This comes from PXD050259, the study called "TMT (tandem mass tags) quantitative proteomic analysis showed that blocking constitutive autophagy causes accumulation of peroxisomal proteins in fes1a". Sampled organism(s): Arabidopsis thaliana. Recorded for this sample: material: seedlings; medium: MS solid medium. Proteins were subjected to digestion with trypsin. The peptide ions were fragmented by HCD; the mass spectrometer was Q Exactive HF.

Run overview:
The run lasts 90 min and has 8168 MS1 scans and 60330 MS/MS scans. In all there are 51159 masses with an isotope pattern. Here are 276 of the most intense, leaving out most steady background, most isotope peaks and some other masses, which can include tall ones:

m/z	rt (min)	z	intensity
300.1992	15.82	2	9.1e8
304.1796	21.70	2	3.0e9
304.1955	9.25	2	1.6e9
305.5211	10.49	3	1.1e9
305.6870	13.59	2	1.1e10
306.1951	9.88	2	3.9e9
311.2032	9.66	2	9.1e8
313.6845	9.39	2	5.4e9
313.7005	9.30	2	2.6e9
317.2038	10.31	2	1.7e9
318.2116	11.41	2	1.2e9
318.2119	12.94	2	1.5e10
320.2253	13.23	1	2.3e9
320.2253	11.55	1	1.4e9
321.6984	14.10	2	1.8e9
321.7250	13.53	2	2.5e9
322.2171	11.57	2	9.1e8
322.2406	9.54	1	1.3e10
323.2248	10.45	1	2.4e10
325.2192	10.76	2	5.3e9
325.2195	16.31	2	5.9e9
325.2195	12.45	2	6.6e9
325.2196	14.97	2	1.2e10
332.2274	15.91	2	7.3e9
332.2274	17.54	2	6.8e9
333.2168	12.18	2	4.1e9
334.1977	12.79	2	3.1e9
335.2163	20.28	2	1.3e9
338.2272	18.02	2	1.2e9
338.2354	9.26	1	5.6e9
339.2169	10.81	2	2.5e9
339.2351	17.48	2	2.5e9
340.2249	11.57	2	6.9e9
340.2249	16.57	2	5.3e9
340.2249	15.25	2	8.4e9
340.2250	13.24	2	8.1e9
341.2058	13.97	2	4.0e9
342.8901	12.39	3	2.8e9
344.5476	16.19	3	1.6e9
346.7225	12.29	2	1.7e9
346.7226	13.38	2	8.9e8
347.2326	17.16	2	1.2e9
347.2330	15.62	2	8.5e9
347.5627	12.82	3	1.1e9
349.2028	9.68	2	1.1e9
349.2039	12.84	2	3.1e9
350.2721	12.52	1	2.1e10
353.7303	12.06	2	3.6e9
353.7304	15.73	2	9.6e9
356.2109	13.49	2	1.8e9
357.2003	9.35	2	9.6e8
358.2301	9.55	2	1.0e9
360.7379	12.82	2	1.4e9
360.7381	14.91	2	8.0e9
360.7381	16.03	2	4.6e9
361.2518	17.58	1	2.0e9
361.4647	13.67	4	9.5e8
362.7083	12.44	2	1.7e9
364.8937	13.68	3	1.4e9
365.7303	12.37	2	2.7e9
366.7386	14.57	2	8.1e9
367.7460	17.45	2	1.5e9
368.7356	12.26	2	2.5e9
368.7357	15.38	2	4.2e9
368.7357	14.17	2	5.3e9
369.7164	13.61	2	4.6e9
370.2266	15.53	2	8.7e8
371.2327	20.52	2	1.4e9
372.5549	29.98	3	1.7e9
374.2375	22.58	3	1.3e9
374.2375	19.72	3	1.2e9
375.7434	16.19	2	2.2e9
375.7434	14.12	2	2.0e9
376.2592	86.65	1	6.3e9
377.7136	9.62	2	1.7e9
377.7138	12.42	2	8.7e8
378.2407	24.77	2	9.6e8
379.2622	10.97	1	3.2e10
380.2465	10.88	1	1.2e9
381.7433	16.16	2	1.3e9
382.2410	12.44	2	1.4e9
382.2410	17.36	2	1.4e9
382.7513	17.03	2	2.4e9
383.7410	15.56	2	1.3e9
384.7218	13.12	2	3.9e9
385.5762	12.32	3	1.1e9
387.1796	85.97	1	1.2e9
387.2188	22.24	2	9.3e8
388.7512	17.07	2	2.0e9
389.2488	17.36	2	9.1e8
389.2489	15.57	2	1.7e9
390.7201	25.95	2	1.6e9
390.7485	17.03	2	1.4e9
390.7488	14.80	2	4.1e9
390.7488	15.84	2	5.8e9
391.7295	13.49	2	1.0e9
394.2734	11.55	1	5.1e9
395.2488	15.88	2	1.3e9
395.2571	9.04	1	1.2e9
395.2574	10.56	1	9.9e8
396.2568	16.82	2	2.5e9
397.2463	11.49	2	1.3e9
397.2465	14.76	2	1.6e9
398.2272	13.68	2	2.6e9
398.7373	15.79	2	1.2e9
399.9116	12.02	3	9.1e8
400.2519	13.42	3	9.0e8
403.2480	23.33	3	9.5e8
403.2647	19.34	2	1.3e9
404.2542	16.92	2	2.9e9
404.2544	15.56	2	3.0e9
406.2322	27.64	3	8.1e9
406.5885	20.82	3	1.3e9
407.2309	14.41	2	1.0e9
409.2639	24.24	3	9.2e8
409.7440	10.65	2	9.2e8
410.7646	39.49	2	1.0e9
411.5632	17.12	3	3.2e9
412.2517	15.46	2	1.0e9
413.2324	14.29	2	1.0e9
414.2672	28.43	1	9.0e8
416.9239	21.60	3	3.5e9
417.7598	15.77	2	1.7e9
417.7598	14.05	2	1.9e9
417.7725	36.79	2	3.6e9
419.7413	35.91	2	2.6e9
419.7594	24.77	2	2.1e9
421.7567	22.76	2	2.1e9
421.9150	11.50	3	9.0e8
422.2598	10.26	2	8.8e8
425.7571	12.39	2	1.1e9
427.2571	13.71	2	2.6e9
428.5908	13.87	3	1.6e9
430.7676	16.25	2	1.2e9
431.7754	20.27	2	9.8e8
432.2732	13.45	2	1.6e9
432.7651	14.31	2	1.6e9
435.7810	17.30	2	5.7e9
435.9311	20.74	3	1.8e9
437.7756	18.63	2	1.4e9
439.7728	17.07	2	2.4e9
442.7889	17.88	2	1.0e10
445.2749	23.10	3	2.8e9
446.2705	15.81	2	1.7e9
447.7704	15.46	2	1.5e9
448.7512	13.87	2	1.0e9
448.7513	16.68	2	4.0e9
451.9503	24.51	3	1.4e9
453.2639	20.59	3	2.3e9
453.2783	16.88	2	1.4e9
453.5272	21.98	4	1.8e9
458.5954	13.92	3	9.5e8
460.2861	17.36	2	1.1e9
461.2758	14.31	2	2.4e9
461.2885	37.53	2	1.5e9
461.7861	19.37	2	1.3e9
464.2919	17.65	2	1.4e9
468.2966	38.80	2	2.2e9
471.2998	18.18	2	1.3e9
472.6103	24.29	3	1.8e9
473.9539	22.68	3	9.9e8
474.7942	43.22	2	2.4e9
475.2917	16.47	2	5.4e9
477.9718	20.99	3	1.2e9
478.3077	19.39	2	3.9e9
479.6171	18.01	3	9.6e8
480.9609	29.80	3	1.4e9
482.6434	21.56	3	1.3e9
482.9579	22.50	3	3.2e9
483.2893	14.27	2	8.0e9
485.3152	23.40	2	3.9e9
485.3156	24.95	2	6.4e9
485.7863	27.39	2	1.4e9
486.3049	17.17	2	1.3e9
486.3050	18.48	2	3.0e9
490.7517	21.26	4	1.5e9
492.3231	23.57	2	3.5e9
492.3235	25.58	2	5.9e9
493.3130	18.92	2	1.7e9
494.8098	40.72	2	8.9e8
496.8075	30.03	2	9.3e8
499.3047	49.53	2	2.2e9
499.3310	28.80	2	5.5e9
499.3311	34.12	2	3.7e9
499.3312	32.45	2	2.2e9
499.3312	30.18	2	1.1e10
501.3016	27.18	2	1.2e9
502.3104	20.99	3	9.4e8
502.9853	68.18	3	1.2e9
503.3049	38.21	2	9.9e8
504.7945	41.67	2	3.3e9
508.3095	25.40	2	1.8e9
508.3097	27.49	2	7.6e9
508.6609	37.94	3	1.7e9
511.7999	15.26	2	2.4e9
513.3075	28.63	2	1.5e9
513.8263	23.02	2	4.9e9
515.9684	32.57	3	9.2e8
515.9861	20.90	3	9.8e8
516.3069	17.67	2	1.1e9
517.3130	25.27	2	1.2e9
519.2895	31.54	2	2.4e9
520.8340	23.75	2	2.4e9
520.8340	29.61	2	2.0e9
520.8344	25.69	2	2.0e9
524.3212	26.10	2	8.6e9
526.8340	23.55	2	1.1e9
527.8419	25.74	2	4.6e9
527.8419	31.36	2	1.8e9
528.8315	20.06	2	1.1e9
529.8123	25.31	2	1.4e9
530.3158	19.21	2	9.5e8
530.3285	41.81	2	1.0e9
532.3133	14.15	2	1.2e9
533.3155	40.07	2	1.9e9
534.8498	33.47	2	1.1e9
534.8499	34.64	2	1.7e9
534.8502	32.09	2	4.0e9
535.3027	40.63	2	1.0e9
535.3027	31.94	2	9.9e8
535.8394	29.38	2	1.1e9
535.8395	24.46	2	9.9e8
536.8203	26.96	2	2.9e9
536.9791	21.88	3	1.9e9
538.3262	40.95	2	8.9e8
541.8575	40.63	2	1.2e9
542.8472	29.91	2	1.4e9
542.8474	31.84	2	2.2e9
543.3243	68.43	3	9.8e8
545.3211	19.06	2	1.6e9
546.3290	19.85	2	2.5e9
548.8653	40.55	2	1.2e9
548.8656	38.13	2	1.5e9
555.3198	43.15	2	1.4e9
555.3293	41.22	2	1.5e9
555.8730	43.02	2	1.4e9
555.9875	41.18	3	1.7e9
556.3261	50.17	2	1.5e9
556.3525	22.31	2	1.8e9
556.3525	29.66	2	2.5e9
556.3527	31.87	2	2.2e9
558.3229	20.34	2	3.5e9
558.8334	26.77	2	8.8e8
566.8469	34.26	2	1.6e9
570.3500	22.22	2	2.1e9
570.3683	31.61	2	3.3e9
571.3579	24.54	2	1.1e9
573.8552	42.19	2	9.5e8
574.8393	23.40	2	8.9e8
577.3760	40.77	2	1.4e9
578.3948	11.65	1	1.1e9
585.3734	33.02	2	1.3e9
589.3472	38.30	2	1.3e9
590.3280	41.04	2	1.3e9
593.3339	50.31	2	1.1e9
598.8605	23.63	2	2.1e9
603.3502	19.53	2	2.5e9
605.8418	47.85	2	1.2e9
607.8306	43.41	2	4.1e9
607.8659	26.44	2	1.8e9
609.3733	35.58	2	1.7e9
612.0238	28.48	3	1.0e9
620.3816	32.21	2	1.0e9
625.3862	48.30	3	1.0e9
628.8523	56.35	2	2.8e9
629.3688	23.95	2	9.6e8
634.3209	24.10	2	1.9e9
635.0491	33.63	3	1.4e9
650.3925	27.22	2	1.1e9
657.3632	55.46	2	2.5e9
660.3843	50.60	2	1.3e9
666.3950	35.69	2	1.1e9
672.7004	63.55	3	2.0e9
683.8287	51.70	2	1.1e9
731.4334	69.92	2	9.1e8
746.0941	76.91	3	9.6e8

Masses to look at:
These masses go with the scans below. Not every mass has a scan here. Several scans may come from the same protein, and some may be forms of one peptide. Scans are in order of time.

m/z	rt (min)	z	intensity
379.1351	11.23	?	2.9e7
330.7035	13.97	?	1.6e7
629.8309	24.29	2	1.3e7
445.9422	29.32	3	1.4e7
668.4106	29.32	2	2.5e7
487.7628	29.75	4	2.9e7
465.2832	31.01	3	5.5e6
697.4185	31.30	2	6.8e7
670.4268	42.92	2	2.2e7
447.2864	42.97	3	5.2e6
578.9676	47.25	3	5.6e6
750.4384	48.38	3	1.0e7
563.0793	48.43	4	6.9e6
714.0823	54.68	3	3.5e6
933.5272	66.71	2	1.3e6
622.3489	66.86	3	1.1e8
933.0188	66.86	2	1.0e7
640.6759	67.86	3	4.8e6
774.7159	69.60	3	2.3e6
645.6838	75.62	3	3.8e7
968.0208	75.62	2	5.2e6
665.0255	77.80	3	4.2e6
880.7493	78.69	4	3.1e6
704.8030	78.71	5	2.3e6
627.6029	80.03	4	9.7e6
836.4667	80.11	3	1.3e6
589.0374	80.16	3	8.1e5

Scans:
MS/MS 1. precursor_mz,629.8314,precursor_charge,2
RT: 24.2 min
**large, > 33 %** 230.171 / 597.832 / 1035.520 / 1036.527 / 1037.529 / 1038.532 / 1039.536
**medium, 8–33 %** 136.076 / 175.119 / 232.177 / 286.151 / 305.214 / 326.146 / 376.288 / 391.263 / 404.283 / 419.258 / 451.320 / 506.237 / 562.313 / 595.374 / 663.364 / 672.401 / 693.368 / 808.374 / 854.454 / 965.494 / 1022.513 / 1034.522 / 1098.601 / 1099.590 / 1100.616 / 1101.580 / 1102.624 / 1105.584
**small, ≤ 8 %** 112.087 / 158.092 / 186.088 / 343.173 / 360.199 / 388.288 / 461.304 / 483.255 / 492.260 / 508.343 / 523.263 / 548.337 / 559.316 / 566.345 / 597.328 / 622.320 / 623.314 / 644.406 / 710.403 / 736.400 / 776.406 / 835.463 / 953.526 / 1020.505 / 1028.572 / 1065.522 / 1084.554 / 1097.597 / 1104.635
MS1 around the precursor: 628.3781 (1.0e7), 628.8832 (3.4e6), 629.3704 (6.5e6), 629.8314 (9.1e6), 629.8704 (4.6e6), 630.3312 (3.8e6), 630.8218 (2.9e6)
Ions assigned: immonium R-NH3 (112.09), immonium Y (136.08), y1-NH3 (158.09), y1 (175.12), y2-NH3 (286.15), whole tag (305.21), y3-NH3 (343.17), y3 (360.20), a1 (391.26), b1 (419.26), y4-NH3 (506.24), y4 (523.26), b3-CH4SO (559.32), prec-CH4SO++ (597.83), b3 (623.31), b4-CH4SO (672.40), y6 (693.37), b4 (736.40), y7-CH4SO (776.41), b5-CH4SO (835.46)
Best candidate: [TMTpro]-NM[Oxidation]GLYGQR
Estimated probability: 0.90
Protein: Aspartate aminotransferase, mitochondrial (ASP1, P46643)
Likely co-fragmented peptide: [TMTpro]-VGSDSGK[TMTpro] (2+), giving y1 (451.32), b2 (461.30), y2 (508.34), b3 (548.34), y3 (595.37), b4 (663.36), y4 (710.40), y6 (854.45)

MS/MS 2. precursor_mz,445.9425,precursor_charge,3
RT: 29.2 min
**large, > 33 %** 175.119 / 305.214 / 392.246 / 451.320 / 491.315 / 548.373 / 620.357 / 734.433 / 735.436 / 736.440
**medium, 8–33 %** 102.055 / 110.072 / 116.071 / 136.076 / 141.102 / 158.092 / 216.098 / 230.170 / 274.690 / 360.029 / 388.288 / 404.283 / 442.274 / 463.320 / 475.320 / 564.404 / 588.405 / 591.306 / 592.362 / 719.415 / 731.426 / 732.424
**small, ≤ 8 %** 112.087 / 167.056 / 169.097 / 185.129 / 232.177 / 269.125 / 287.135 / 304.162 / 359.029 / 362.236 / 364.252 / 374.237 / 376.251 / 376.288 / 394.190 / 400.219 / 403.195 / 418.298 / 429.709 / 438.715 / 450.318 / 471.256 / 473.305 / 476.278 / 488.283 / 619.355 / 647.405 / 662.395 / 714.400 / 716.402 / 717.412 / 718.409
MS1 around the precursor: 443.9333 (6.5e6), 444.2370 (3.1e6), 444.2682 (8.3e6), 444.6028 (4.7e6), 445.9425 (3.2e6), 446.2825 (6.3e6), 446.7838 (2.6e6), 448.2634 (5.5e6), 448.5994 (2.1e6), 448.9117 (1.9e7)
Ions assigned: immonium E (102.06), y2++ (274.69), whole tag (305.21), a1 (364.25), b1 (392.25), y1 (451.32), a2 (463.32), b2-H2O (473.31), b2 (491.32), y2 (548.37), a3 (592.36), b3 (620.36), b4 (717.41)
Best candidate: [TMTpro]-SVEPAPK[TMTpro]
Estimated probability: 0.99
Protein: Aspartate aminotransferase, mitochondrial (ASP1, P46643)

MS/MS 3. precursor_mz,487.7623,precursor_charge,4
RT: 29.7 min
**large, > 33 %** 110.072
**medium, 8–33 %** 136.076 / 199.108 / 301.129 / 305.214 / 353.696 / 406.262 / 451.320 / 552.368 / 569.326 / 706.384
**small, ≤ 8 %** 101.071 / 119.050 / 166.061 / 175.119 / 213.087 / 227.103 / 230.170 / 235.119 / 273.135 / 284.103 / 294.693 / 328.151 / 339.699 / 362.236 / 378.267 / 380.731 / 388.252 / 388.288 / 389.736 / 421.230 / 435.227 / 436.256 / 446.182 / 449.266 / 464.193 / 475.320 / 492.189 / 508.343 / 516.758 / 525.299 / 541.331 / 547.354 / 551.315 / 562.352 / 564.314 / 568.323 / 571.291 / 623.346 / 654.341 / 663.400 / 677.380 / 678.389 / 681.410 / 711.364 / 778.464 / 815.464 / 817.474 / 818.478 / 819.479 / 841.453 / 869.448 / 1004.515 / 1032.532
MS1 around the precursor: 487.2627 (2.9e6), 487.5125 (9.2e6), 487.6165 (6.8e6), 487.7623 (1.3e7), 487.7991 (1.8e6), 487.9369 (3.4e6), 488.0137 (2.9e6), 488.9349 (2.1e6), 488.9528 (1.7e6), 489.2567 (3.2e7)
Ions assigned: immonium H (110.07), immonium Y (136.08), int. PE-CO (199.11), int. PE (227.10), int. HP (235.12), int. YH-CO (273.14), int. YH (301.13), whole tag (305.21), int. PET (328.15), b3++ (353.70), a1 (378.27), y4-H2O++ (380.73), y4++ (389.74), b1 (406.26), b4++ (435.23), y1 (451.32), int. YHY (464.19), b5++ (516.76), a2 (541.33), b2-H2O (551.32), y2 (552.37), b2 (569.33), y3-H2O (663.40), a3 (678.39), y3 (681.41), b3 (706.38), y4 (778.46), a4 (841.45), b4 (869.45)
Best candidate: [TMTpro]-TYHYYHPETK[TMTpro] selected as M+1
Estimated probability: 0.99
Protein: Aspartate aminotransferase, mitochondrial (ASP1, P46643)

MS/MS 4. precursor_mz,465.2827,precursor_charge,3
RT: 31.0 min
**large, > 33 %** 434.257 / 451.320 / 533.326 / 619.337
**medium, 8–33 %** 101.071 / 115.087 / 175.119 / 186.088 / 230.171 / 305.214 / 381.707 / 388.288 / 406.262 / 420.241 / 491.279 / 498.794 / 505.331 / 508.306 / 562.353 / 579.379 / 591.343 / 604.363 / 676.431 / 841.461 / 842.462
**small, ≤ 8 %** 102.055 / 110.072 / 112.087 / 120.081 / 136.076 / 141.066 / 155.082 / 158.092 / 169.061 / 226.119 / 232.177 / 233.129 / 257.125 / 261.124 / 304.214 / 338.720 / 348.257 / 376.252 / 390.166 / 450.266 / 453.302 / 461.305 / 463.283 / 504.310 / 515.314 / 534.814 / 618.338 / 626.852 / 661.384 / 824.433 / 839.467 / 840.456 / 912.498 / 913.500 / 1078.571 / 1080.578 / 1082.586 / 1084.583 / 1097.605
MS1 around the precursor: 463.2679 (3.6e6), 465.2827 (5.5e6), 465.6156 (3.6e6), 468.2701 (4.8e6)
Ions assigned: immonium Q (101.07), whole tag (305.21), y3++ (338.72), b1 (420.24), y1 (451.32), a2 (463.28), b2 (491.28), y2-NH3 (562.35), y2 (579.38), a3 (591.34), b3 (619.34), y3 (676.43)
Best candidate: [TMTpro]-DAQVPQK[TMTpro]
Estimated probability: 0.98
Protein: Aspartate aminotransferase, mitochondrial (ASP1, P46643)

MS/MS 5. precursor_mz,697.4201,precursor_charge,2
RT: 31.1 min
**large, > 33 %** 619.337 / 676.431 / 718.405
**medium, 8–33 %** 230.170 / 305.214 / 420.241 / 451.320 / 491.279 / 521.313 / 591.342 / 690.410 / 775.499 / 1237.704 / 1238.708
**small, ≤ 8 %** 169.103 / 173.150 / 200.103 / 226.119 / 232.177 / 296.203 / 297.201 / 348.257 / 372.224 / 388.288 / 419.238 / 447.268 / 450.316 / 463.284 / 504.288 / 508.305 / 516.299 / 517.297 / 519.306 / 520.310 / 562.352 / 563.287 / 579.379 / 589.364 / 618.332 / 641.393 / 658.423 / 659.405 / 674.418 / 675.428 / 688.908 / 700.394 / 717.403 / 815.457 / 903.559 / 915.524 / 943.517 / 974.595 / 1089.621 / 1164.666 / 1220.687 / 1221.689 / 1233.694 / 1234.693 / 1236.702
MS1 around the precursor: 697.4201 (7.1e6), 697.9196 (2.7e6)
Same neutral mass as scan 4, at another charge and at about the same time. Recurring here: scan 4's b1, b2, b3, y1, y2 and y3.
Ions assigned: int. AQ (200.10), int. PQ (226.12), whole tag (305.21), b1 (420.24), y1 (451.32), a2 (463.28), b2 (491.28), y2-NH3 (562.35), y2 (579.38), a3 (591.34), b3 (619.34), y3-H2O (658.42), y3-NH3 (659.41), y3 (676.43), prec-NH3++ (688.91), a4 (690.41), b4-H2O (700.39), b4 (718.41), y4 (775.50), b5 (815.46), y5 (903.56), a6 (915.52), b6 (943.52), y6 (974.60)
Best candidate: [TMTpro]-DAQVPQK[TMTpro]
Estimated probability: 0.99
Protein: Aspartate aminotransferase, mitochondrial (ASP1, P46643)

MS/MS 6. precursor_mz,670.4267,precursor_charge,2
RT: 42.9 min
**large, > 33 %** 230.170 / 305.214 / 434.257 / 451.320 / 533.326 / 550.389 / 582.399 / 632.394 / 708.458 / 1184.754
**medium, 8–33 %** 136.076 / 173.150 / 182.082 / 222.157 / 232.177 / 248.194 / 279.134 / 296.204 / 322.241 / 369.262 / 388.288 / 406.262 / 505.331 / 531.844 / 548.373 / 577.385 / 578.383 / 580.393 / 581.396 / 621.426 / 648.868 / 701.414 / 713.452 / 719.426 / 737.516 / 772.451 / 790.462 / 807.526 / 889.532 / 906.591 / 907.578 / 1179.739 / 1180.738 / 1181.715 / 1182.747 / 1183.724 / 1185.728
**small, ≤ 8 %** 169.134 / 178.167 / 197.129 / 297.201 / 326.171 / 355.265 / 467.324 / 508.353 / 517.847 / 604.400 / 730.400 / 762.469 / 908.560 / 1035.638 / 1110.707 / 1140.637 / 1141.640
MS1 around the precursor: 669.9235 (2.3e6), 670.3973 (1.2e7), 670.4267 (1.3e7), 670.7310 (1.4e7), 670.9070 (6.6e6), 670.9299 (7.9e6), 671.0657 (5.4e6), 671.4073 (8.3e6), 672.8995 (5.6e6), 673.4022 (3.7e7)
Ions assigned: whole tag (305.21), a1 (406.26), b1 (434.26), y1 (451.32), a2 (505.33), b2 (533.33), y2 (550.39), a3 (604.40), y3 (621.43), b3 (632.39), b4-H2O (701.41), y4 (708.46), b4 (719.43), a5 (762.47), b5-H2O (772.45), b5 (790.46), y5 (807.53), b6 (889.53), y6 (906.59)
Best candidate: [TMTpro]-EVVSAVK[TMTpro]
Estimated probability: 0.99
Protein: Probable transcriptional regulatory protein At2g25830 (At2g25830, O82314)

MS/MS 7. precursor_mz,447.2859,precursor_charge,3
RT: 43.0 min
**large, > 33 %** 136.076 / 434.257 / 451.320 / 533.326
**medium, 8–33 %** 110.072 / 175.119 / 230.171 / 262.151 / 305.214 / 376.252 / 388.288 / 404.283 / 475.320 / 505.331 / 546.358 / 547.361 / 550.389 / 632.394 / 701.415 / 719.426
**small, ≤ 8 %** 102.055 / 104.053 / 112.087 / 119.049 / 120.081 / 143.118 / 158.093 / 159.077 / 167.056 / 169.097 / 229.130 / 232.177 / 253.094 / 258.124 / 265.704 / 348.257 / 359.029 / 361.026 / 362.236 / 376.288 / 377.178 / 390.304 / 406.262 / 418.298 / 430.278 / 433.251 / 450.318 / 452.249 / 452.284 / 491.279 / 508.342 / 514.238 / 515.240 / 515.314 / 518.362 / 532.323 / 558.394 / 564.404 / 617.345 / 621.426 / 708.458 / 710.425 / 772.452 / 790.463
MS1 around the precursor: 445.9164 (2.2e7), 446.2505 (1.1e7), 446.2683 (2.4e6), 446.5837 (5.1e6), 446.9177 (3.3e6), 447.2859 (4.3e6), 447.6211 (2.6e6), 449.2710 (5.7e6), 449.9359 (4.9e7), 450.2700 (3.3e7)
Same neutral mass as scan 6, in a different charge state and at about the same time. Recurring here: that scan's b2, b3, b4, b5, y1, y2, y3 and y4.
Ions assigned: immonium E (102.06), int. SA (159.08), whole tag (305.21), a1 (406.26), b1 (434.26), y1 (451.32), a2 (505.33), b2-H2O (515.31), b2 (533.33), y2 (550.39), y3 (621.43), b3 (632.39), b4-H2O (701.42), y4 (708.46), b4 (719.43), b5-H2O (772.45), b5 (790.46)
Best candidate: [TMTpro]-EVVSAVK[TMTpro]
Estimated probability: 0.99
Protein: Probable transcriptional regulatory protein At2g25830 (At2g25830, O82314)

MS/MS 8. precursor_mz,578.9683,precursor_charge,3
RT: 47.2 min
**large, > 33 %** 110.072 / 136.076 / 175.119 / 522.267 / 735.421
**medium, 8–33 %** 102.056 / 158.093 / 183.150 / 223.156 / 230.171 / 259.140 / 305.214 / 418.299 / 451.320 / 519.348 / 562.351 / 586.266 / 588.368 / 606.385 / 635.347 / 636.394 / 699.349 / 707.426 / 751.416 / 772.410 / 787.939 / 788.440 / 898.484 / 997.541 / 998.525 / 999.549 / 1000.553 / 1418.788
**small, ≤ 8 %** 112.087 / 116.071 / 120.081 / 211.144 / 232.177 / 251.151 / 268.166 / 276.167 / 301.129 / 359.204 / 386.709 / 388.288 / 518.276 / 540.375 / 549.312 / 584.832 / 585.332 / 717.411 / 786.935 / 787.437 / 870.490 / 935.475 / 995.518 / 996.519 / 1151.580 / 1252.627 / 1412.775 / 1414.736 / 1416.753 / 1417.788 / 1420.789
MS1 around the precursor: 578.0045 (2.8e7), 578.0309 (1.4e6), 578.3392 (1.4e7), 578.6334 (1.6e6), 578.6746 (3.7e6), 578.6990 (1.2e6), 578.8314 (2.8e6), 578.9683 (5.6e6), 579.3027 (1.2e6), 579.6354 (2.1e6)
Ions assigned: immonium E (102.06), immonium H (110.07), immonium R-NH3 (112.09), immonium Y (136.08), y1-NH3 (158.09), y1 (175.12), int. HI-CO (223.16), int. HI (251.15), y2-NH3 (259.14), y2 (276.17), int. YH (301.13), whole tag (305.21), y3-CH4SO (359.20), b1 (418.30), b6++ (518.28), b2 (519.35), y4-CH4SO (522.27), y4 (586.27), b3-H2O (588.37), y5 (699.35), a4 (707.43), b4-H2O (717.41), b4 (735.42), y6-CH4SO (772.41), a5 (870.49), b5 (898.48), y7-CH4SO (935.48)
Best candidate: [TMTpro]-LTSEYHIYM[Oxidation]TR selected as M+1
Estimated probability: 0.99
Protein: Aspartate aminotransferase, mitochondrial (ASP1, P46643)

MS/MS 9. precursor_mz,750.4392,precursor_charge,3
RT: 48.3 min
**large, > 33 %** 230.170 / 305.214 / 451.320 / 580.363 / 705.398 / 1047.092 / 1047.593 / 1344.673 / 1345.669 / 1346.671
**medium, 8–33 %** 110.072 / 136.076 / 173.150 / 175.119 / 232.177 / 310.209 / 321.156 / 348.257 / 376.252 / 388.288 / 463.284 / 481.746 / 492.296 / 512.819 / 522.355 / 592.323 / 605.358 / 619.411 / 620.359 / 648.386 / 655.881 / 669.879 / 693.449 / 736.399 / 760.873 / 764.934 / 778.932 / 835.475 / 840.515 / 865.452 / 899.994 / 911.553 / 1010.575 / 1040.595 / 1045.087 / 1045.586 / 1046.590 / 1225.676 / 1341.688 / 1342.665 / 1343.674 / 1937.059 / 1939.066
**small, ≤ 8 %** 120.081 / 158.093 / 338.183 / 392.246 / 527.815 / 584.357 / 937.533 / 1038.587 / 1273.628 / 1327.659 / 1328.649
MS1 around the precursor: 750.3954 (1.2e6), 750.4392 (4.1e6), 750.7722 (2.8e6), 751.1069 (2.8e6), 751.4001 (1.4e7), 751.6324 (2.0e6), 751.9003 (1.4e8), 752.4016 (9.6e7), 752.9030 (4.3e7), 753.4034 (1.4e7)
Ions assigned: immonium F (120.08), whole tag (305.21), a1 (348.26), b1 (376.25), y1 (451.32), b2 (463.28), b4++ (512.82), y2 (580.36), b3 (592.32), b6++ (605.36), b7++ (669.88), y3 (693.45), b8++ (705.40), b9++ (778.93), b10++ (835.48), y4 (840.52), b11++ (899.99), y5 (911.55), y11++ (937.53), y6 (1040.60), y8 (1225.68)
Best candidate: [TMTpro]-ASEK[TMTpro]GQEAFIEK[TMTpro]
Estimated probability: 0.99
Protein: Probable transcriptional regulatory protein At2g25830 (At2g25830, O82314)

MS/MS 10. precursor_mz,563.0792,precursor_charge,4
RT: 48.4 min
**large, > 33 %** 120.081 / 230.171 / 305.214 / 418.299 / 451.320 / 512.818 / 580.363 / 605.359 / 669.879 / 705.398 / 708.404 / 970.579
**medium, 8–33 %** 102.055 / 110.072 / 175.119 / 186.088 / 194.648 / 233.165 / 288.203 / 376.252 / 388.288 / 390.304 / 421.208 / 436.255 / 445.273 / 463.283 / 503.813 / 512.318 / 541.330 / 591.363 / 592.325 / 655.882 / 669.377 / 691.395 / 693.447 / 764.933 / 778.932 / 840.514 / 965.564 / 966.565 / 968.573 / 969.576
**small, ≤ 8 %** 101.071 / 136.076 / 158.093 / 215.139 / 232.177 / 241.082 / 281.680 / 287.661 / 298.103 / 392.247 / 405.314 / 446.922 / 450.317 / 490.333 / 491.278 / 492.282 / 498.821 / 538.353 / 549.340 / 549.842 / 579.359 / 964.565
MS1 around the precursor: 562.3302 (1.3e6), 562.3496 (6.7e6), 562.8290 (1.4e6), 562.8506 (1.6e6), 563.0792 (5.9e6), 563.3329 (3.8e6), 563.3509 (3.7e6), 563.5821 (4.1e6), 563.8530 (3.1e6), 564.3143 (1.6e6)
Same neutral mass as scan 9, in a different charge state and at about the same time. Shared peaks include scan 9's b6++, b7++, b8++, b9++, y1, y2, y3 and y4.
Ions assigned: immonium Q (101.07), immonium E (102.06), immonium F (120.08), int. GQ-CO (158.09), int. GQ (186.09), y2-H2O++ (281.68), whole tag (305.21), b1 (376.25), b2-H2O (445.27), y1 (451.32), b2 (463.28), int. K[TMTpro]G (490.33), b4-H2O++ (503.81), b4++ (512.82), b5++ (541.33), y2 (580.36), b3 (592.33), b6++ (605.36), b7++ (669.88), y3 (693.45), b8++ (705.40), b9++ (778.93), y4 (840.51)
Best candidate: [TMTpro]-ASEK[TMTpro]GQEAFIEK[TMTpro]
Estimated probability: 0.99
Protein: Probable transcriptional regulatory protein At2g25830 (At2g25830, O82314)

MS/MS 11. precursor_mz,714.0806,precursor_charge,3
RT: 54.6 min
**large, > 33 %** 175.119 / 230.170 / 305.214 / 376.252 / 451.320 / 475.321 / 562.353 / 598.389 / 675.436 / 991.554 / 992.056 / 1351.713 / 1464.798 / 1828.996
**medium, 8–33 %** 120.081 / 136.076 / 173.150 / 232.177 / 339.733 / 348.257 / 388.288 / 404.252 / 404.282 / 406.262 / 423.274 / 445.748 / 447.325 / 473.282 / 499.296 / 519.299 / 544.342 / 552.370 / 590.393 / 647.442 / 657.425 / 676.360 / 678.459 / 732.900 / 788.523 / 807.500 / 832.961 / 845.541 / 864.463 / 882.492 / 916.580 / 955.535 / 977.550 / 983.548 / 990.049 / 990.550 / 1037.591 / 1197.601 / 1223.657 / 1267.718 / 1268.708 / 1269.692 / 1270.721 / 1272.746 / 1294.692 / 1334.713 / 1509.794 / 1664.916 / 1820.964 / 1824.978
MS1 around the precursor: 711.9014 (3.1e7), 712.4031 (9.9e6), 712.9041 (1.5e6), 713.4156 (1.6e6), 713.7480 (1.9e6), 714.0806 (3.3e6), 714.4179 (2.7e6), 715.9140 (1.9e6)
Ions assigned: y1 (175.12), whole tag (305.21), y3++ (339.73), a1 (348.26), b1 (376.25), y4++ (404.25), a2 (447.33), b2 (475.32), y6++ (519.30), b3-H2O (544.34), b3 (562.35), y2-NH3 (590.39), a4 (647.44), b4-H2O (657.43), b4 (675.44), y10++ (676.36), y3 (678.46), y11++ (732.90), b5 (788.52), y4 (807.50), y13++ (832.96), b6 (845.54), y14++ (882.49), b7 (916.58), y6 (1037.59), y8 (1223.66), y9 (1294.69), y10 (1351.71), y11 (1464.80), y13 (1664.92)
Best candidate: [TMTpro]-AVSLLGAGETEEAK[TMTpro]R selected as M+1
Estimated probability: 0.99
Protein: Uncharacterized TPR repeat-containing protein At1g05150 (At1g05150, O23052) (or a close relative)

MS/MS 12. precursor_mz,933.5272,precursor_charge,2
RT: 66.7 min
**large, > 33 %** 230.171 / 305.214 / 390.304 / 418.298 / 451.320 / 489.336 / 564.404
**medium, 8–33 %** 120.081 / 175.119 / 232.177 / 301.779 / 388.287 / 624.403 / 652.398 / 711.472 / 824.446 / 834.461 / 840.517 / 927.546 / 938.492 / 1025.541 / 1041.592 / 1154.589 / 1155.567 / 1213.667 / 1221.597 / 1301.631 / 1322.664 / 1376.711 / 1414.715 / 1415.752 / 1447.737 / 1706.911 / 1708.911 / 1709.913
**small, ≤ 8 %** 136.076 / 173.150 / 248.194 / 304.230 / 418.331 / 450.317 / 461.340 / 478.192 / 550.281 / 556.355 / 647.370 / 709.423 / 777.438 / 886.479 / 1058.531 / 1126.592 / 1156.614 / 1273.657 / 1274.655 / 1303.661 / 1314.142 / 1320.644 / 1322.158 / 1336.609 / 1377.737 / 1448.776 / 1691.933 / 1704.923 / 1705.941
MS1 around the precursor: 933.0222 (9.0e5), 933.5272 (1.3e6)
Ions assigned: immonium F (120.08), immonium Y (136.08), whole tag (305.21), a1 (390.30), b1 (418.30), y1 (451.32), a2 (461.34), int. NSEF (478.19), b2 (489.34), y2 (564.40), a3 (624.40), b3 (652.40), b4 (709.42), y3 (711.47), b5 (824.45), y4 (840.52), y5 (927.55), b6 (938.49), y6 (1041.59), y7 (1156.61), b9 (1301.63), y9 (1376.71), b10 (1414.72), y10 (1447.74)
Best candidate: [TMTpro]-LAYGDNSEFIK[TMTpro] selected as M+1
Estimated probability: 0.99
Protein: Aspartate aminotransferase, mitochondrial (ASP1, P46643)

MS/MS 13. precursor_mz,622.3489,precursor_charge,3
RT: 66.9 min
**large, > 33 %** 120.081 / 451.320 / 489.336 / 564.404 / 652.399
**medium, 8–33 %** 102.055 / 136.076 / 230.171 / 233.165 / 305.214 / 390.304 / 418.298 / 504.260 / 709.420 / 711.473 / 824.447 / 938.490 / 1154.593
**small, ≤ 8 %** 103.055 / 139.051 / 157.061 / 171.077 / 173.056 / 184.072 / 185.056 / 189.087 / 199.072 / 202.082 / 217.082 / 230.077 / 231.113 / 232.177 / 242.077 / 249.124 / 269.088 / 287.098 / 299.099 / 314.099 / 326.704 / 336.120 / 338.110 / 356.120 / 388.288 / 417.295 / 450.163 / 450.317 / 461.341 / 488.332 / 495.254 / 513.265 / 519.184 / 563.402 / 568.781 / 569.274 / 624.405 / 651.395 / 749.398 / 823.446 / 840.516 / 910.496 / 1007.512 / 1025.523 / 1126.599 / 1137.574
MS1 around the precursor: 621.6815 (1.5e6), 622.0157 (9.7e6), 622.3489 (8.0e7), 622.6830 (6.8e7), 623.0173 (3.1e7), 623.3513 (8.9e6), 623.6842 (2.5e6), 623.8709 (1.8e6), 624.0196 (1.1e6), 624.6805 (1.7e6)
Ions assigned: immonium E (102.06), immonium F (120.08), immonium Y (136.08), int. GD (173.06), int. NS-H2O (184.07), int. SE-CO (189.09), int. SE-H2O (199.07), int. NS (202.08), int. SE (217.08), int. DN (230.08), int. GDN (287.10), whole tag (305.21), int. YGD (336.12), a1 (390.30), b1 (418.30), int. YGDN (450.16), y1 (451.32), a2 (461.34), b2 (489.34), y2 (564.40), a3 (624.41), b3 (652.40), b4 (709.42), y3 (711.47), b5 (824.45), y4 (840.52), a6 (910.50), b6 (938.49), b7-H2O (1007.51), b7 (1025.52)
Best candidate: [TMTpro]-LAYGDNSEFIK[TMTpro]
Estimated probability: 0.99
Protein: Aspartate aminotransferase, mitochondrial (ASP1, P46643)

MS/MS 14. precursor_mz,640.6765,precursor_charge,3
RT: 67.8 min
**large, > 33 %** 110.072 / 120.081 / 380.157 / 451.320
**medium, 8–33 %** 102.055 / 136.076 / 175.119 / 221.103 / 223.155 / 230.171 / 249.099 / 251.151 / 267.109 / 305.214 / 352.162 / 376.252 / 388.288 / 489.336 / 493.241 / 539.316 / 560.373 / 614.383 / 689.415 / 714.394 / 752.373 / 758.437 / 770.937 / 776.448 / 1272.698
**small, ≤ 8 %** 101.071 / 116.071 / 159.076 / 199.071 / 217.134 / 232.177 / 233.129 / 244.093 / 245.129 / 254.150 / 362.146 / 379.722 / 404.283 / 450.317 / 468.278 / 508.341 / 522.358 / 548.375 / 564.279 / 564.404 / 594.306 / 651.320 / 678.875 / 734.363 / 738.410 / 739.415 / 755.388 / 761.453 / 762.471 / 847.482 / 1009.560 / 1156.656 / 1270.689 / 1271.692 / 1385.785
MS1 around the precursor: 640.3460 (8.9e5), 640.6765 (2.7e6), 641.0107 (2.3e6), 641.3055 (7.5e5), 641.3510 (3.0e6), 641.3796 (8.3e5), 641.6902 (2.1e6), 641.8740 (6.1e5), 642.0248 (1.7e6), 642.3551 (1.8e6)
Ions assigned: immonium E (102.06), immonium H (110.07), immonium F (120.08), y1 (175.12), whole tag (305.21), a3 (352.16), b3-H2O (362.15), b3 (380.16), b4 (493.24), b5 (564.28), y9++ (678.88), y10++ (714.39), y11++ (770.94), y6 (1009.56)
Best candidate: [Acetyl]-AEHLASIFGTEK[TMTpro]DR
Estimated probability: 0.90
Protein: Splicing factor U2af small subunit A (U2AF35A, Q9S709) (or a close relative)

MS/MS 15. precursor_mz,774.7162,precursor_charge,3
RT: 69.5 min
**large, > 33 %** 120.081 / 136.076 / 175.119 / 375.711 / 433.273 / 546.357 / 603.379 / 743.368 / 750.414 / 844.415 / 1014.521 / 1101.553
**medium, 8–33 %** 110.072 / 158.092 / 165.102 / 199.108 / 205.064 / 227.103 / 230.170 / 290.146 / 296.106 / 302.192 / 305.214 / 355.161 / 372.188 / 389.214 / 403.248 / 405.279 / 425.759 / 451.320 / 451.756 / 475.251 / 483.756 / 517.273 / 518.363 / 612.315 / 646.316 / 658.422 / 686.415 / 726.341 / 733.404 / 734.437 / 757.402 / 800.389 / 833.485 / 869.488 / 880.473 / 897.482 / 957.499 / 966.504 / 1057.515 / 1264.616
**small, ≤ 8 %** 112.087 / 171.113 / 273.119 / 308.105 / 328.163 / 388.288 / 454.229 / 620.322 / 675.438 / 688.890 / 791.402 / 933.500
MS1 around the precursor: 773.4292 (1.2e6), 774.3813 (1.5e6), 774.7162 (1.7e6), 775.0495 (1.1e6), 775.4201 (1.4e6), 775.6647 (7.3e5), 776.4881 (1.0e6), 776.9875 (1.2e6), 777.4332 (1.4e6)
Ions assigned: immonium R-NH3 (112.09), immonium F (120.08), immonium Y (136.08), y1-NH3 (158.09), int. IG (171.11), y1 (175.12), int. TP (199.11), int. GM[Oxidation] (205.06), int. PE (227.10), y2-NH3 (273.12), y2 (290.15), whole tag (305.21), int. FC[Carbamidomethyl] (308.11), int. PEQ (355.16), y6++ (372.19), y3 (389.21), a1 (405.28), b1 (433.27), int. PEQV (454.23), y4 (517.27), a2 (518.36), b2 (546.36), b3 (603.38), y5 (646.32), b4-CH4SO (686.42), y6-NH3 (726.34), y6 (743.37), b4 (750.41), b5-CH4SO (833.49), y7 (844.42), a5 (869.49), b5 (897.48), y8 (957.50), y9 (1014.52), b6 (1057.52), y10 (1101.55), y11 (1264.62)
Best candidate: [TMTpro]-QIGM[Oxidation]FC[Carbamidomethyl]YSGLTPEQVDR selected as M+1
Estimated probability: 0.99
Protein: Aspartate aminotransferase, mitochondrial (ASP1, P46643)

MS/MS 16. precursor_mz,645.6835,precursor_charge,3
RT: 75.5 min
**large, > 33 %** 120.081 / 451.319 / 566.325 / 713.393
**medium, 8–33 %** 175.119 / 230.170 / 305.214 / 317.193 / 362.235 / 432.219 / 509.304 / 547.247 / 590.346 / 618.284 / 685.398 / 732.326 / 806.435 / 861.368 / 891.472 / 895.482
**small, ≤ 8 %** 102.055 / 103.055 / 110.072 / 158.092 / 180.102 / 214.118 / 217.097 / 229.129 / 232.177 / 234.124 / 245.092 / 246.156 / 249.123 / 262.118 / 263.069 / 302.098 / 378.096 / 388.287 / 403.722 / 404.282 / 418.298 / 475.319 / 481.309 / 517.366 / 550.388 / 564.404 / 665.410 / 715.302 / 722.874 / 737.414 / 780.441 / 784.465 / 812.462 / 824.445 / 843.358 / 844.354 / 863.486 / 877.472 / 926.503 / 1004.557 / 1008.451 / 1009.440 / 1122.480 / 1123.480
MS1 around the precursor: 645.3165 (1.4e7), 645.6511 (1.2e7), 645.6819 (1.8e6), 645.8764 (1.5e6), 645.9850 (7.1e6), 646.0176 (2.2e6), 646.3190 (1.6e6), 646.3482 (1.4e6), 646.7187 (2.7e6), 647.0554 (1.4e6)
Ions assigned: immonium F (120.08), whole tag (305.21), b1 (362.24), int. M[Oxidation]DD (378.10), y1 (451.32), b2 (475.32), y2 (550.39), b3 (590.35), y3 (665.41), b4 (737.41), y4 (780.44), b5-H2O (806.44), b5 (824.45), b6-H2O (877.47), b6 (895.48)
Best candidate: [TMTpro]-GLDFSALM[Oxidation]DDVK[TMTpro]
Estimated probability: 0.99
Protein: Aspartate aminotransferase, mitochondrial (ASP1, P46643)
Likely co-fragmented peptide: [TMTpro]-GFGFVNFENADDAAR (3+), giving y1 (175.12), y2 (246.16), y3 (317.19), y4 (432.22), b2 (509.30), y5 (547.25), b3 (566.33), y6 (618.28), b4 (713.39), y7 (732.33), b5 (812.46), y8 (861.37), b6 (926.50), y10 (1122.48)

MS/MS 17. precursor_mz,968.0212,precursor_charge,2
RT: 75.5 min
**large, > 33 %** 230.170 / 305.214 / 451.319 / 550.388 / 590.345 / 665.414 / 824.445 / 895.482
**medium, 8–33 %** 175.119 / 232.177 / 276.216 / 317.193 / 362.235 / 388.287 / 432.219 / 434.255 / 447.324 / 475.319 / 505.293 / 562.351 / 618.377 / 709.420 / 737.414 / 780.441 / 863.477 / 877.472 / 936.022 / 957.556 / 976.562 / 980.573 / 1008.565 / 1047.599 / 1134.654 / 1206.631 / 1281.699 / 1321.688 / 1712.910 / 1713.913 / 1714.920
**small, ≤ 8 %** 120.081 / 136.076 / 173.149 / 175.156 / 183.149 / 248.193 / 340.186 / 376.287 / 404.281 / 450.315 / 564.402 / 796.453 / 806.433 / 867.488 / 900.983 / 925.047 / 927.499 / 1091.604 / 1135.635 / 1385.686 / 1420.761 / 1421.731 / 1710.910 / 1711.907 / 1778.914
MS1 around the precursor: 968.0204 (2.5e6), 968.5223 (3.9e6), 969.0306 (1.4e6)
The same neutral mass as scan 16, at another charge and at about the same time. Recurring here: that scan's b3, b4, b5, b6, y1, y2, y3 and y4.
Ions assigned: immonium F (120.08), whole tag (305.21), b1 (362.24), a2 (447.32), y1 (451.32), b2 (475.32), y2 (550.39), a3 (562.35), b3 (590.35), y3 (665.41), a4 (709.42), b4 (737.41), y4 (780.44), a5 (796.45), b5-H2O (806.43), b5 (824.45), y5-CH4SO (863.48), a6 (867.49), b6-H2O (877.47), b6 (895.48), prec-CH4SO++ (936.02), y6-CH4SO (976.56), a7 (980.57), b7 (1008.57), y7-CH4SO (1047.60), b8-CH4SO (1091.60), b9-CH4SO (1206.63), y9-CH4SO (1281.70)
Best candidate: [TMTpro]-GLDFSALM[Oxidation]DDVK[TMTpro]
Estimated probability: 0.99
Protein: Aspartate aminotransferase, mitochondrial (ASP1, P46643)

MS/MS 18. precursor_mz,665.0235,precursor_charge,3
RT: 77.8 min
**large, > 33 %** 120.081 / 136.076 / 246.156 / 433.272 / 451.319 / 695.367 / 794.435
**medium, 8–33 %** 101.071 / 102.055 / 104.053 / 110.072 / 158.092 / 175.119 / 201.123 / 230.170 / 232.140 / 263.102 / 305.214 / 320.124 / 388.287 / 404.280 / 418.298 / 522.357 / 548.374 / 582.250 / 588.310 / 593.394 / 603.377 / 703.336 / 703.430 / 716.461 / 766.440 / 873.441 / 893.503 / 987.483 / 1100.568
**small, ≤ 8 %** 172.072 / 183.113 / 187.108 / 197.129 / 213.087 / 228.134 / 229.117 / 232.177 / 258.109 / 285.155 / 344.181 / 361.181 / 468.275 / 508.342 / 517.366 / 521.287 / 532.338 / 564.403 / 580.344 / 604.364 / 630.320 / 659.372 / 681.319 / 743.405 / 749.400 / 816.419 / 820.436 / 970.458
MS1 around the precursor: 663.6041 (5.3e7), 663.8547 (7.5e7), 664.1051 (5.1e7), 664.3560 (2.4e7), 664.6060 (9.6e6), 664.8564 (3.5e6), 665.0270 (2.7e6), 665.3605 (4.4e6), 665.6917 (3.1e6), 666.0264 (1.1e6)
Ions assigned: immonium Q (101.07), immonium F (120.08), y1-NH3 (158.09), int. NG (172.07), y1 (175.12), int. LD-CO (201.12), int. LN (228.13), int. LD (229.12), y2 (246.16), int. FD (263.10), int. LNG (285.16), whole tag (305.21), y3 (361.18), b1 (433.27), b2 (580.34), y5 (588.31), b3 (695.37), y6 (703.34), a4 (766.44), b4 (794.44), y7 (816.42), y8 (873.44), b5 (893.50), y9-NH3 (970.46), y9 (987.48), y10 (1100.57)
Best candidate: [TMTpro]-QFDVVLNGLDNLDAR
Estimated probability: 0.90
Protein: SUMO-activating enzyme subunit 2 (SAE2, Q9SJT1)

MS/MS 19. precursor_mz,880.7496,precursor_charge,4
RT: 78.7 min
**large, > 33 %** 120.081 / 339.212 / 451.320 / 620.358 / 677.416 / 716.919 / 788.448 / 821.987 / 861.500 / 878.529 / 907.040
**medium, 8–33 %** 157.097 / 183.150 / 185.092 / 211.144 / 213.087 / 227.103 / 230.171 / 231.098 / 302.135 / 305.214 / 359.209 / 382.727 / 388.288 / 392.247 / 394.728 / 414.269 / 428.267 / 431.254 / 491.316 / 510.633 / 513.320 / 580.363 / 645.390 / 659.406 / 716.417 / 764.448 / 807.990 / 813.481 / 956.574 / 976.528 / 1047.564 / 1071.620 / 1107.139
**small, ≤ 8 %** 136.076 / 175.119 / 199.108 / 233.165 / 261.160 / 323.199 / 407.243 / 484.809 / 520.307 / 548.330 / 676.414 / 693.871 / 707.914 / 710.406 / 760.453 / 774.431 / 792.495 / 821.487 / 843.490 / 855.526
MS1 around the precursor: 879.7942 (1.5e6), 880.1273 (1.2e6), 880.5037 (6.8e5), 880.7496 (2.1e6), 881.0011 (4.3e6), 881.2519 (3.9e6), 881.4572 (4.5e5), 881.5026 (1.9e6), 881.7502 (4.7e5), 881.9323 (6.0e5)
Relative to scan 2, this peptide measures about 2184.16 Da heavier. The peaks in common include scan 2's b1, b2, b3 and y1.
Ions assigned: immonium F (120.08), int. GV (157.10), int. PI-CO (183.15), int. PS (185.09), int. EP-CO (199.11), int. PI (211.14), int. DP (213.09), int. EP (227.10), int. TE (231.10), int. FL-CO (233.17), int. FL (261.16), int. TEA (302.14), whole tag (305.21), y3++ (339.21), y4++ (382.73), b1 (392.25), y5++ (431.25), y1 (451.32), b2 (491.32), y2 (580.36), b3 (620.36), int. PK[TMTpro]D (645.39), b7++ (659.41), y3 (677.42), b8-H2O++ (707.91), b8++ (716.92), a5 (760.45), y4 (764.45), b5 (788.45), b10-NH3++ (813.48), b10++ (821.99), y5-H2O (843.49), int. PK[TMTpro]DPI (855.53), y5 (861.50), b11++ (878.53), b12++ (907.04), b13++ (956.57), y6 (976.53), y7 (1047.56), b15++ (1071.62), b16++ (1107.14)
Best candidate: [TMTpro]-SVEPAPK[TMTpro]DPILGVTEAFLADPSPEK[TMTpro]
Estimated probability: 0.99
Protein: Aspartate aminotransferase, mitochondrial (ASP1, P46643)

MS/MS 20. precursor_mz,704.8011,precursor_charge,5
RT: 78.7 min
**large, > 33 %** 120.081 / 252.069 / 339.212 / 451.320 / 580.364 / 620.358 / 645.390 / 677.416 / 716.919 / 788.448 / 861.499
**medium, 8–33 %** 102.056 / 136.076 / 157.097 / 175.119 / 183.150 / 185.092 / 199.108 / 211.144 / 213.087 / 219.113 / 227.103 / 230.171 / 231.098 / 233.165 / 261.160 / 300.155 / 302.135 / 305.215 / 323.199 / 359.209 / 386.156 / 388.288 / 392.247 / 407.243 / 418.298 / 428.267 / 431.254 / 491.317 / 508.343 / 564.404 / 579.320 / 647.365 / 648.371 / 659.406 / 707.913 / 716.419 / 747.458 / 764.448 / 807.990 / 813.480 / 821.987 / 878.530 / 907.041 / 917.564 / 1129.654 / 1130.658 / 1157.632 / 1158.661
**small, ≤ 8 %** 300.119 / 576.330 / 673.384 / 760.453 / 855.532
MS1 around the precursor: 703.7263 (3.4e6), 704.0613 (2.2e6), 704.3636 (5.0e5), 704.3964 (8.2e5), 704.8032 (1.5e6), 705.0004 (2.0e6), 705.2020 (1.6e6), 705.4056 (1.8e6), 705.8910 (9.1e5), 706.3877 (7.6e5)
The same neutral mass as scan 19, in a different charge state and at about the same time. Recurring here: scan 19's b12++, y1, y2, y3, y3++, y4, y5 and y5++.
Ions assigned: immonium E (102.06), immonium F (120.08), int. GV (157.10), int. PI-CO (183.15), int. PS (185.09), int. EP-CO (199.11), int. PI (211.14), int. DP (213.09), int. AF (219.11), int. EP (227.10), int. TE (231.10), int. FL-CO (233.17), int. FL (261.16), int. DPS (300.12), int. LAD (300.16), int. TEA (302.14), whole tag (305.22), y3++ (339.21), b1 (392.25), y5++ (431.25), y1 (451.32), b2 (491.32), y2 (580.36), b3 (620.36), int. PK[TMTpro]D (645.39), b7++ (659.41), y3 (677.42), b8-H2O++ (707.91), b8++ (716.92), a5 (760.45), y4 (764.45), b5 (788.45), b10-NH3++ (813.48), b10++ (821.99), int. PK[TMTpro]DPI (855.53), y5 (861.50), b11++ (878.53), b12++ (907.04)
Best candidate: [TMTpro]-SVEPAPK[TMTpro]DPILGVTEAFLADPSPEK[TMTpro]
Estimated probability: 0.99
Protein: Aspartate aminotransferase, mitochondrial (ASP1, P46643)

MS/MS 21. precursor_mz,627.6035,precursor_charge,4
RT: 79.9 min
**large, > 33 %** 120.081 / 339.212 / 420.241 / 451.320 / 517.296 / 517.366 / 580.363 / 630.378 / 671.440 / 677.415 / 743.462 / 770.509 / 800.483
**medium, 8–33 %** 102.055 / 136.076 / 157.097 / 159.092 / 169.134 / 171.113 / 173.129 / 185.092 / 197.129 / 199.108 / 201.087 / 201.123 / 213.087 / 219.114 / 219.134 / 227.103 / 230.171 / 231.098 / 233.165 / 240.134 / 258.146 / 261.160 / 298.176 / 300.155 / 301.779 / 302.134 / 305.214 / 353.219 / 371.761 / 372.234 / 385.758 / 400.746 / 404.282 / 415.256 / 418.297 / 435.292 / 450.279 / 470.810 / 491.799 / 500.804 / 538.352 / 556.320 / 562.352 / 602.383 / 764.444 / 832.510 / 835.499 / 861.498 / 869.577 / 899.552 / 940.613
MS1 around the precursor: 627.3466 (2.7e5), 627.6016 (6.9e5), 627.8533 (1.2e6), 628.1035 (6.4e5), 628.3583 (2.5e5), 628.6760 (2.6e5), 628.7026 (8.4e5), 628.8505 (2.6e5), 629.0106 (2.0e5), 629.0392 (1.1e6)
Against scan 20, this peptide measures about 1012.58 Da lighter. The peaks in common include scan 20's y1, y2, y3, y3++, y4 and y5.
Ions assigned: immonium E (102.06), immonium F (120.08), int. GV (157.10), int. LG (171.11), int. VT-CO (173.13), int. PS (185.09), int. PE-CO (199.11), int. EA (201.09), int. VT (201.12), int. DP (213.09), int. AF (219.11), int. PE (227.10), int. TE (231.10), int. FL-CO (233.17), int. GVT-H2O (240.13), int. GVT (258.15), int. FL (261.16), int. LAD (300.16), int. TEA (302.13), whole tag (305.21), y3++ (339.21), b1 (420.24), y1 (451.32), b2 (517.30), y2-H2O (562.35), y2 (580.36), a3 (602.38), b3 (630.38), y3 (677.42), b4 (743.46), y4 (764.44), b5 (800.48), y5 (861.50), b6 (899.55)
Best candidate: [TMTpro]-DPILGVTEAFLADPSPEK[TMTpro]
Estimated probability: 0.99
Protein: Aspartate aminotransferase, mitochondrial (ASP1, P46643)

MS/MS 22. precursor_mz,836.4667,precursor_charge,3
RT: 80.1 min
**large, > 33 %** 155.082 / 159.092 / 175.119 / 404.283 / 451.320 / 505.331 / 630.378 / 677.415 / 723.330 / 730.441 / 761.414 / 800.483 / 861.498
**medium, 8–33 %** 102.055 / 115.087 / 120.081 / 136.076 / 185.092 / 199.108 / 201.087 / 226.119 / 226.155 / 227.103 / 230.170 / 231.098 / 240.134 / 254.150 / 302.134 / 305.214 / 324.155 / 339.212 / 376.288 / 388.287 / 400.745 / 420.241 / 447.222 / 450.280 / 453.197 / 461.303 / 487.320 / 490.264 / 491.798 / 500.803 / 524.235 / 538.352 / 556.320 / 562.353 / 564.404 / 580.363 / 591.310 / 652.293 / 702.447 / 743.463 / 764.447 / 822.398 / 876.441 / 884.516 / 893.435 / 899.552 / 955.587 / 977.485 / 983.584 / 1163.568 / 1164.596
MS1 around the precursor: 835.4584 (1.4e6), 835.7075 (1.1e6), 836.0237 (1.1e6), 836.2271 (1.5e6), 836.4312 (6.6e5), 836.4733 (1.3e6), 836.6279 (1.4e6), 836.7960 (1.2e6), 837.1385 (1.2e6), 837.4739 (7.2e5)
Same neutral mass as scan 21, in a different charge state and at about the same time. Shared peaks include that scan's b5, b6, y1, y2, y3, y3++, y4 and y5.
Ions assigned: immonium E (102.06), immonium F (120.08), int. TEA (302.13), whole tag (305.21), y3++ (339.21), b1 (420.24), int. FLAD (447.22), y1 (451.32), y2-H2O (562.35), y2 (580.36), b3 (630.38), y3 (677.42), b4 (743.46), y4 (764.45), b5 (800.48), y5 (861.50), b6 (899.55)
Best candidate: [TMTpro]-DPILGVTEAFLADPSPEK[TMTpro]
Estimated probability: 0.99
Protein: Aspartate aminotransferase, mitochondrial (ASP1, P46643)

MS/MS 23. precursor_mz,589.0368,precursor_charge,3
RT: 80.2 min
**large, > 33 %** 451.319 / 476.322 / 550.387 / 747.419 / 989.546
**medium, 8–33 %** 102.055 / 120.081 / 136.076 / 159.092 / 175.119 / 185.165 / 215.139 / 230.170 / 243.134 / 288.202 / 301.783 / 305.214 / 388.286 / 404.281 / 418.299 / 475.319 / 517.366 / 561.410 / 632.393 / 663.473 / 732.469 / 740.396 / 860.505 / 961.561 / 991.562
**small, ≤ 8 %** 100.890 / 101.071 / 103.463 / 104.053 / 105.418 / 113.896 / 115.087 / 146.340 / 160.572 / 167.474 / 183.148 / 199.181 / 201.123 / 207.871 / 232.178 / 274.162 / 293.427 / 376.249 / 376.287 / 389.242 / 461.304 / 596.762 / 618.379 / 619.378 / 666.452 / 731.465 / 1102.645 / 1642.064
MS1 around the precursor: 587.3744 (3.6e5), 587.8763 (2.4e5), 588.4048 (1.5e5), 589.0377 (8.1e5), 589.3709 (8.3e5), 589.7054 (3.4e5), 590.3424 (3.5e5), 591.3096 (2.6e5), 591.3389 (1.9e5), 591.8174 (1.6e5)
Ions assigned: immonium E (102.06), int. LE-CO (215.14), int. LE (243.13), whole tag (305.21), b1 (418.30), y1 (451.32), b2 (517.37), y2 (550.39), b3 (632.39), y3 (663.47), b4 (747.42), b5 (860.51), b6 (989.55)
Best candidate: [TMTpro]-LVDDLEILVK[TMTpro]
Estimated probability: 0.99
Protein: Uncharacterized TPR repeat-containing protein At1g05150 (At1g05150, O23052) (or a close relative)

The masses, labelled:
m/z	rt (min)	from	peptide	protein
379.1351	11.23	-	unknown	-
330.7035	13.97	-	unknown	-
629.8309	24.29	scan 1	[TMTpro]-NM[Oxidation]GLYGQR	ASP1
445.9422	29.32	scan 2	[TMTpro]-SVEPAPK[TMTpro]	ASP1
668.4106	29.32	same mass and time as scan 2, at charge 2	[TMTpro]-SVEPAPK[TMTpro]	ASP1
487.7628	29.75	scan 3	[TMTpro]-TYHYYHPETK[TMTpro] selected as M+1	ASP1
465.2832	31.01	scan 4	[TMTpro]-DAQVPQK[TMTpro]	ASP1
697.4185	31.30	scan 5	[TMTpro]-DAQVPQK[TMTpro]	ASP1
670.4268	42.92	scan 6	[TMTpro]-EVVSAVK[TMTpro]	At2g25830
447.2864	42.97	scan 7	[TMTpro]-EVVSAVK[TMTpro]	At2g25830
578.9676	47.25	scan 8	[TMTpro]-LTSEYHIYM[Oxidation]TR selected as M+1	ASP1
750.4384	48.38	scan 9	[TMTpro]-ASEK[TMTpro]GQEAFIEK[TMTpro]	At2g25830
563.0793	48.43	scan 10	[TMTpro]-ASEK[TMTpro]GQEAFIEK[TMTpro]	At2g25830
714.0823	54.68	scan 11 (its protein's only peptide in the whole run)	[TMTpro]-AVSLLGAGETEEAK[TMTpro]R selected as M+1	At1g05150 (or a close relative) (rests on one peptide)
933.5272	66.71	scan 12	[TMTpro]-LAYGDNSEFIK[TMTpro] selected as M+1	ASP1
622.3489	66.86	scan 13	[TMTpro]-LAYGDNSEFIK[TMTpro]	ASP1
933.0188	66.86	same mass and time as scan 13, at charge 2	[TMTpro]-LAYGDNSEFIK[TMTpro]	ASP1
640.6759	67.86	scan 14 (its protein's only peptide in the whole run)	[Acetyl]-AEHLASIFGTEK[TMTpro]DR	U2AF35A (or a close relative) (rests on one peptide)
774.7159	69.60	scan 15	[TMTpro]-QIGM[Oxidation]FC[Carbamidomethyl]YSGLTPEQVDR selected as M+1	ASP1
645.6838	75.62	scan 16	[TMTpro]-GLDFSALM[Oxidation]DDVK[TMTpro]	ASP1
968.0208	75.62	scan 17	[TMTpro]-GLDFSALM[Oxidation]DDVK[TMTpro]	ASP1
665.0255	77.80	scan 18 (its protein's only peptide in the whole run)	[TMTpro]-QFDVVLNGLDNLDAR	SAE2 (rests on one peptide)
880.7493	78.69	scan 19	[TMTpro]-SVEPAPK[TMTpro]DPILGVTEAFLADPSPEK[TMTpro]	ASP1
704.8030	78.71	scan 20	[TMTpro]-SVEPAPK[TMTpro]DPILGVTEAFLADPSPEK[TMTpro]	ASP1
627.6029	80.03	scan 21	[TMTpro]-DPILGVTEAFLADPSPEK[TMTpro]	ASP1
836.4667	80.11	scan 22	[TMTpro]-DPILGVTEAFLADPSPEK[TMTpro]	ASP1
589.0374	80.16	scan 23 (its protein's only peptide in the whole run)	[TMTpro]-LVDDLEILVK[TMTpro]	At1g05150 (or a close relative) (rests on one peptide)

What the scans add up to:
- Scans 1, 2, 3, 4, 5, 8, 12, 13, 15, 16, 17, 19, 20, 21 and 22: 10 peptides of Aspartate aminotransferase, mitochondrial (ASP1, P46643). These scans cover residues 35-59, 111-121, 169-197, 278-285 and 375-402 of its 430 residues.
- Scans 6, 7, 9 and 10: 2 peptides of Probable transcriptional regulatory protein At2g25830 (At2g25830, O82314). These scans cover residues 112-118 and 154-165 of its 331 residues.
- Scans 11 and 23: 2 peptides of Uncharacterized TPR repeat-containing protein At1g05150 (At1g05150, O23052). These scans cover residues 148-157 and 453-467 of its 808 residues. Each could also come from a close relative.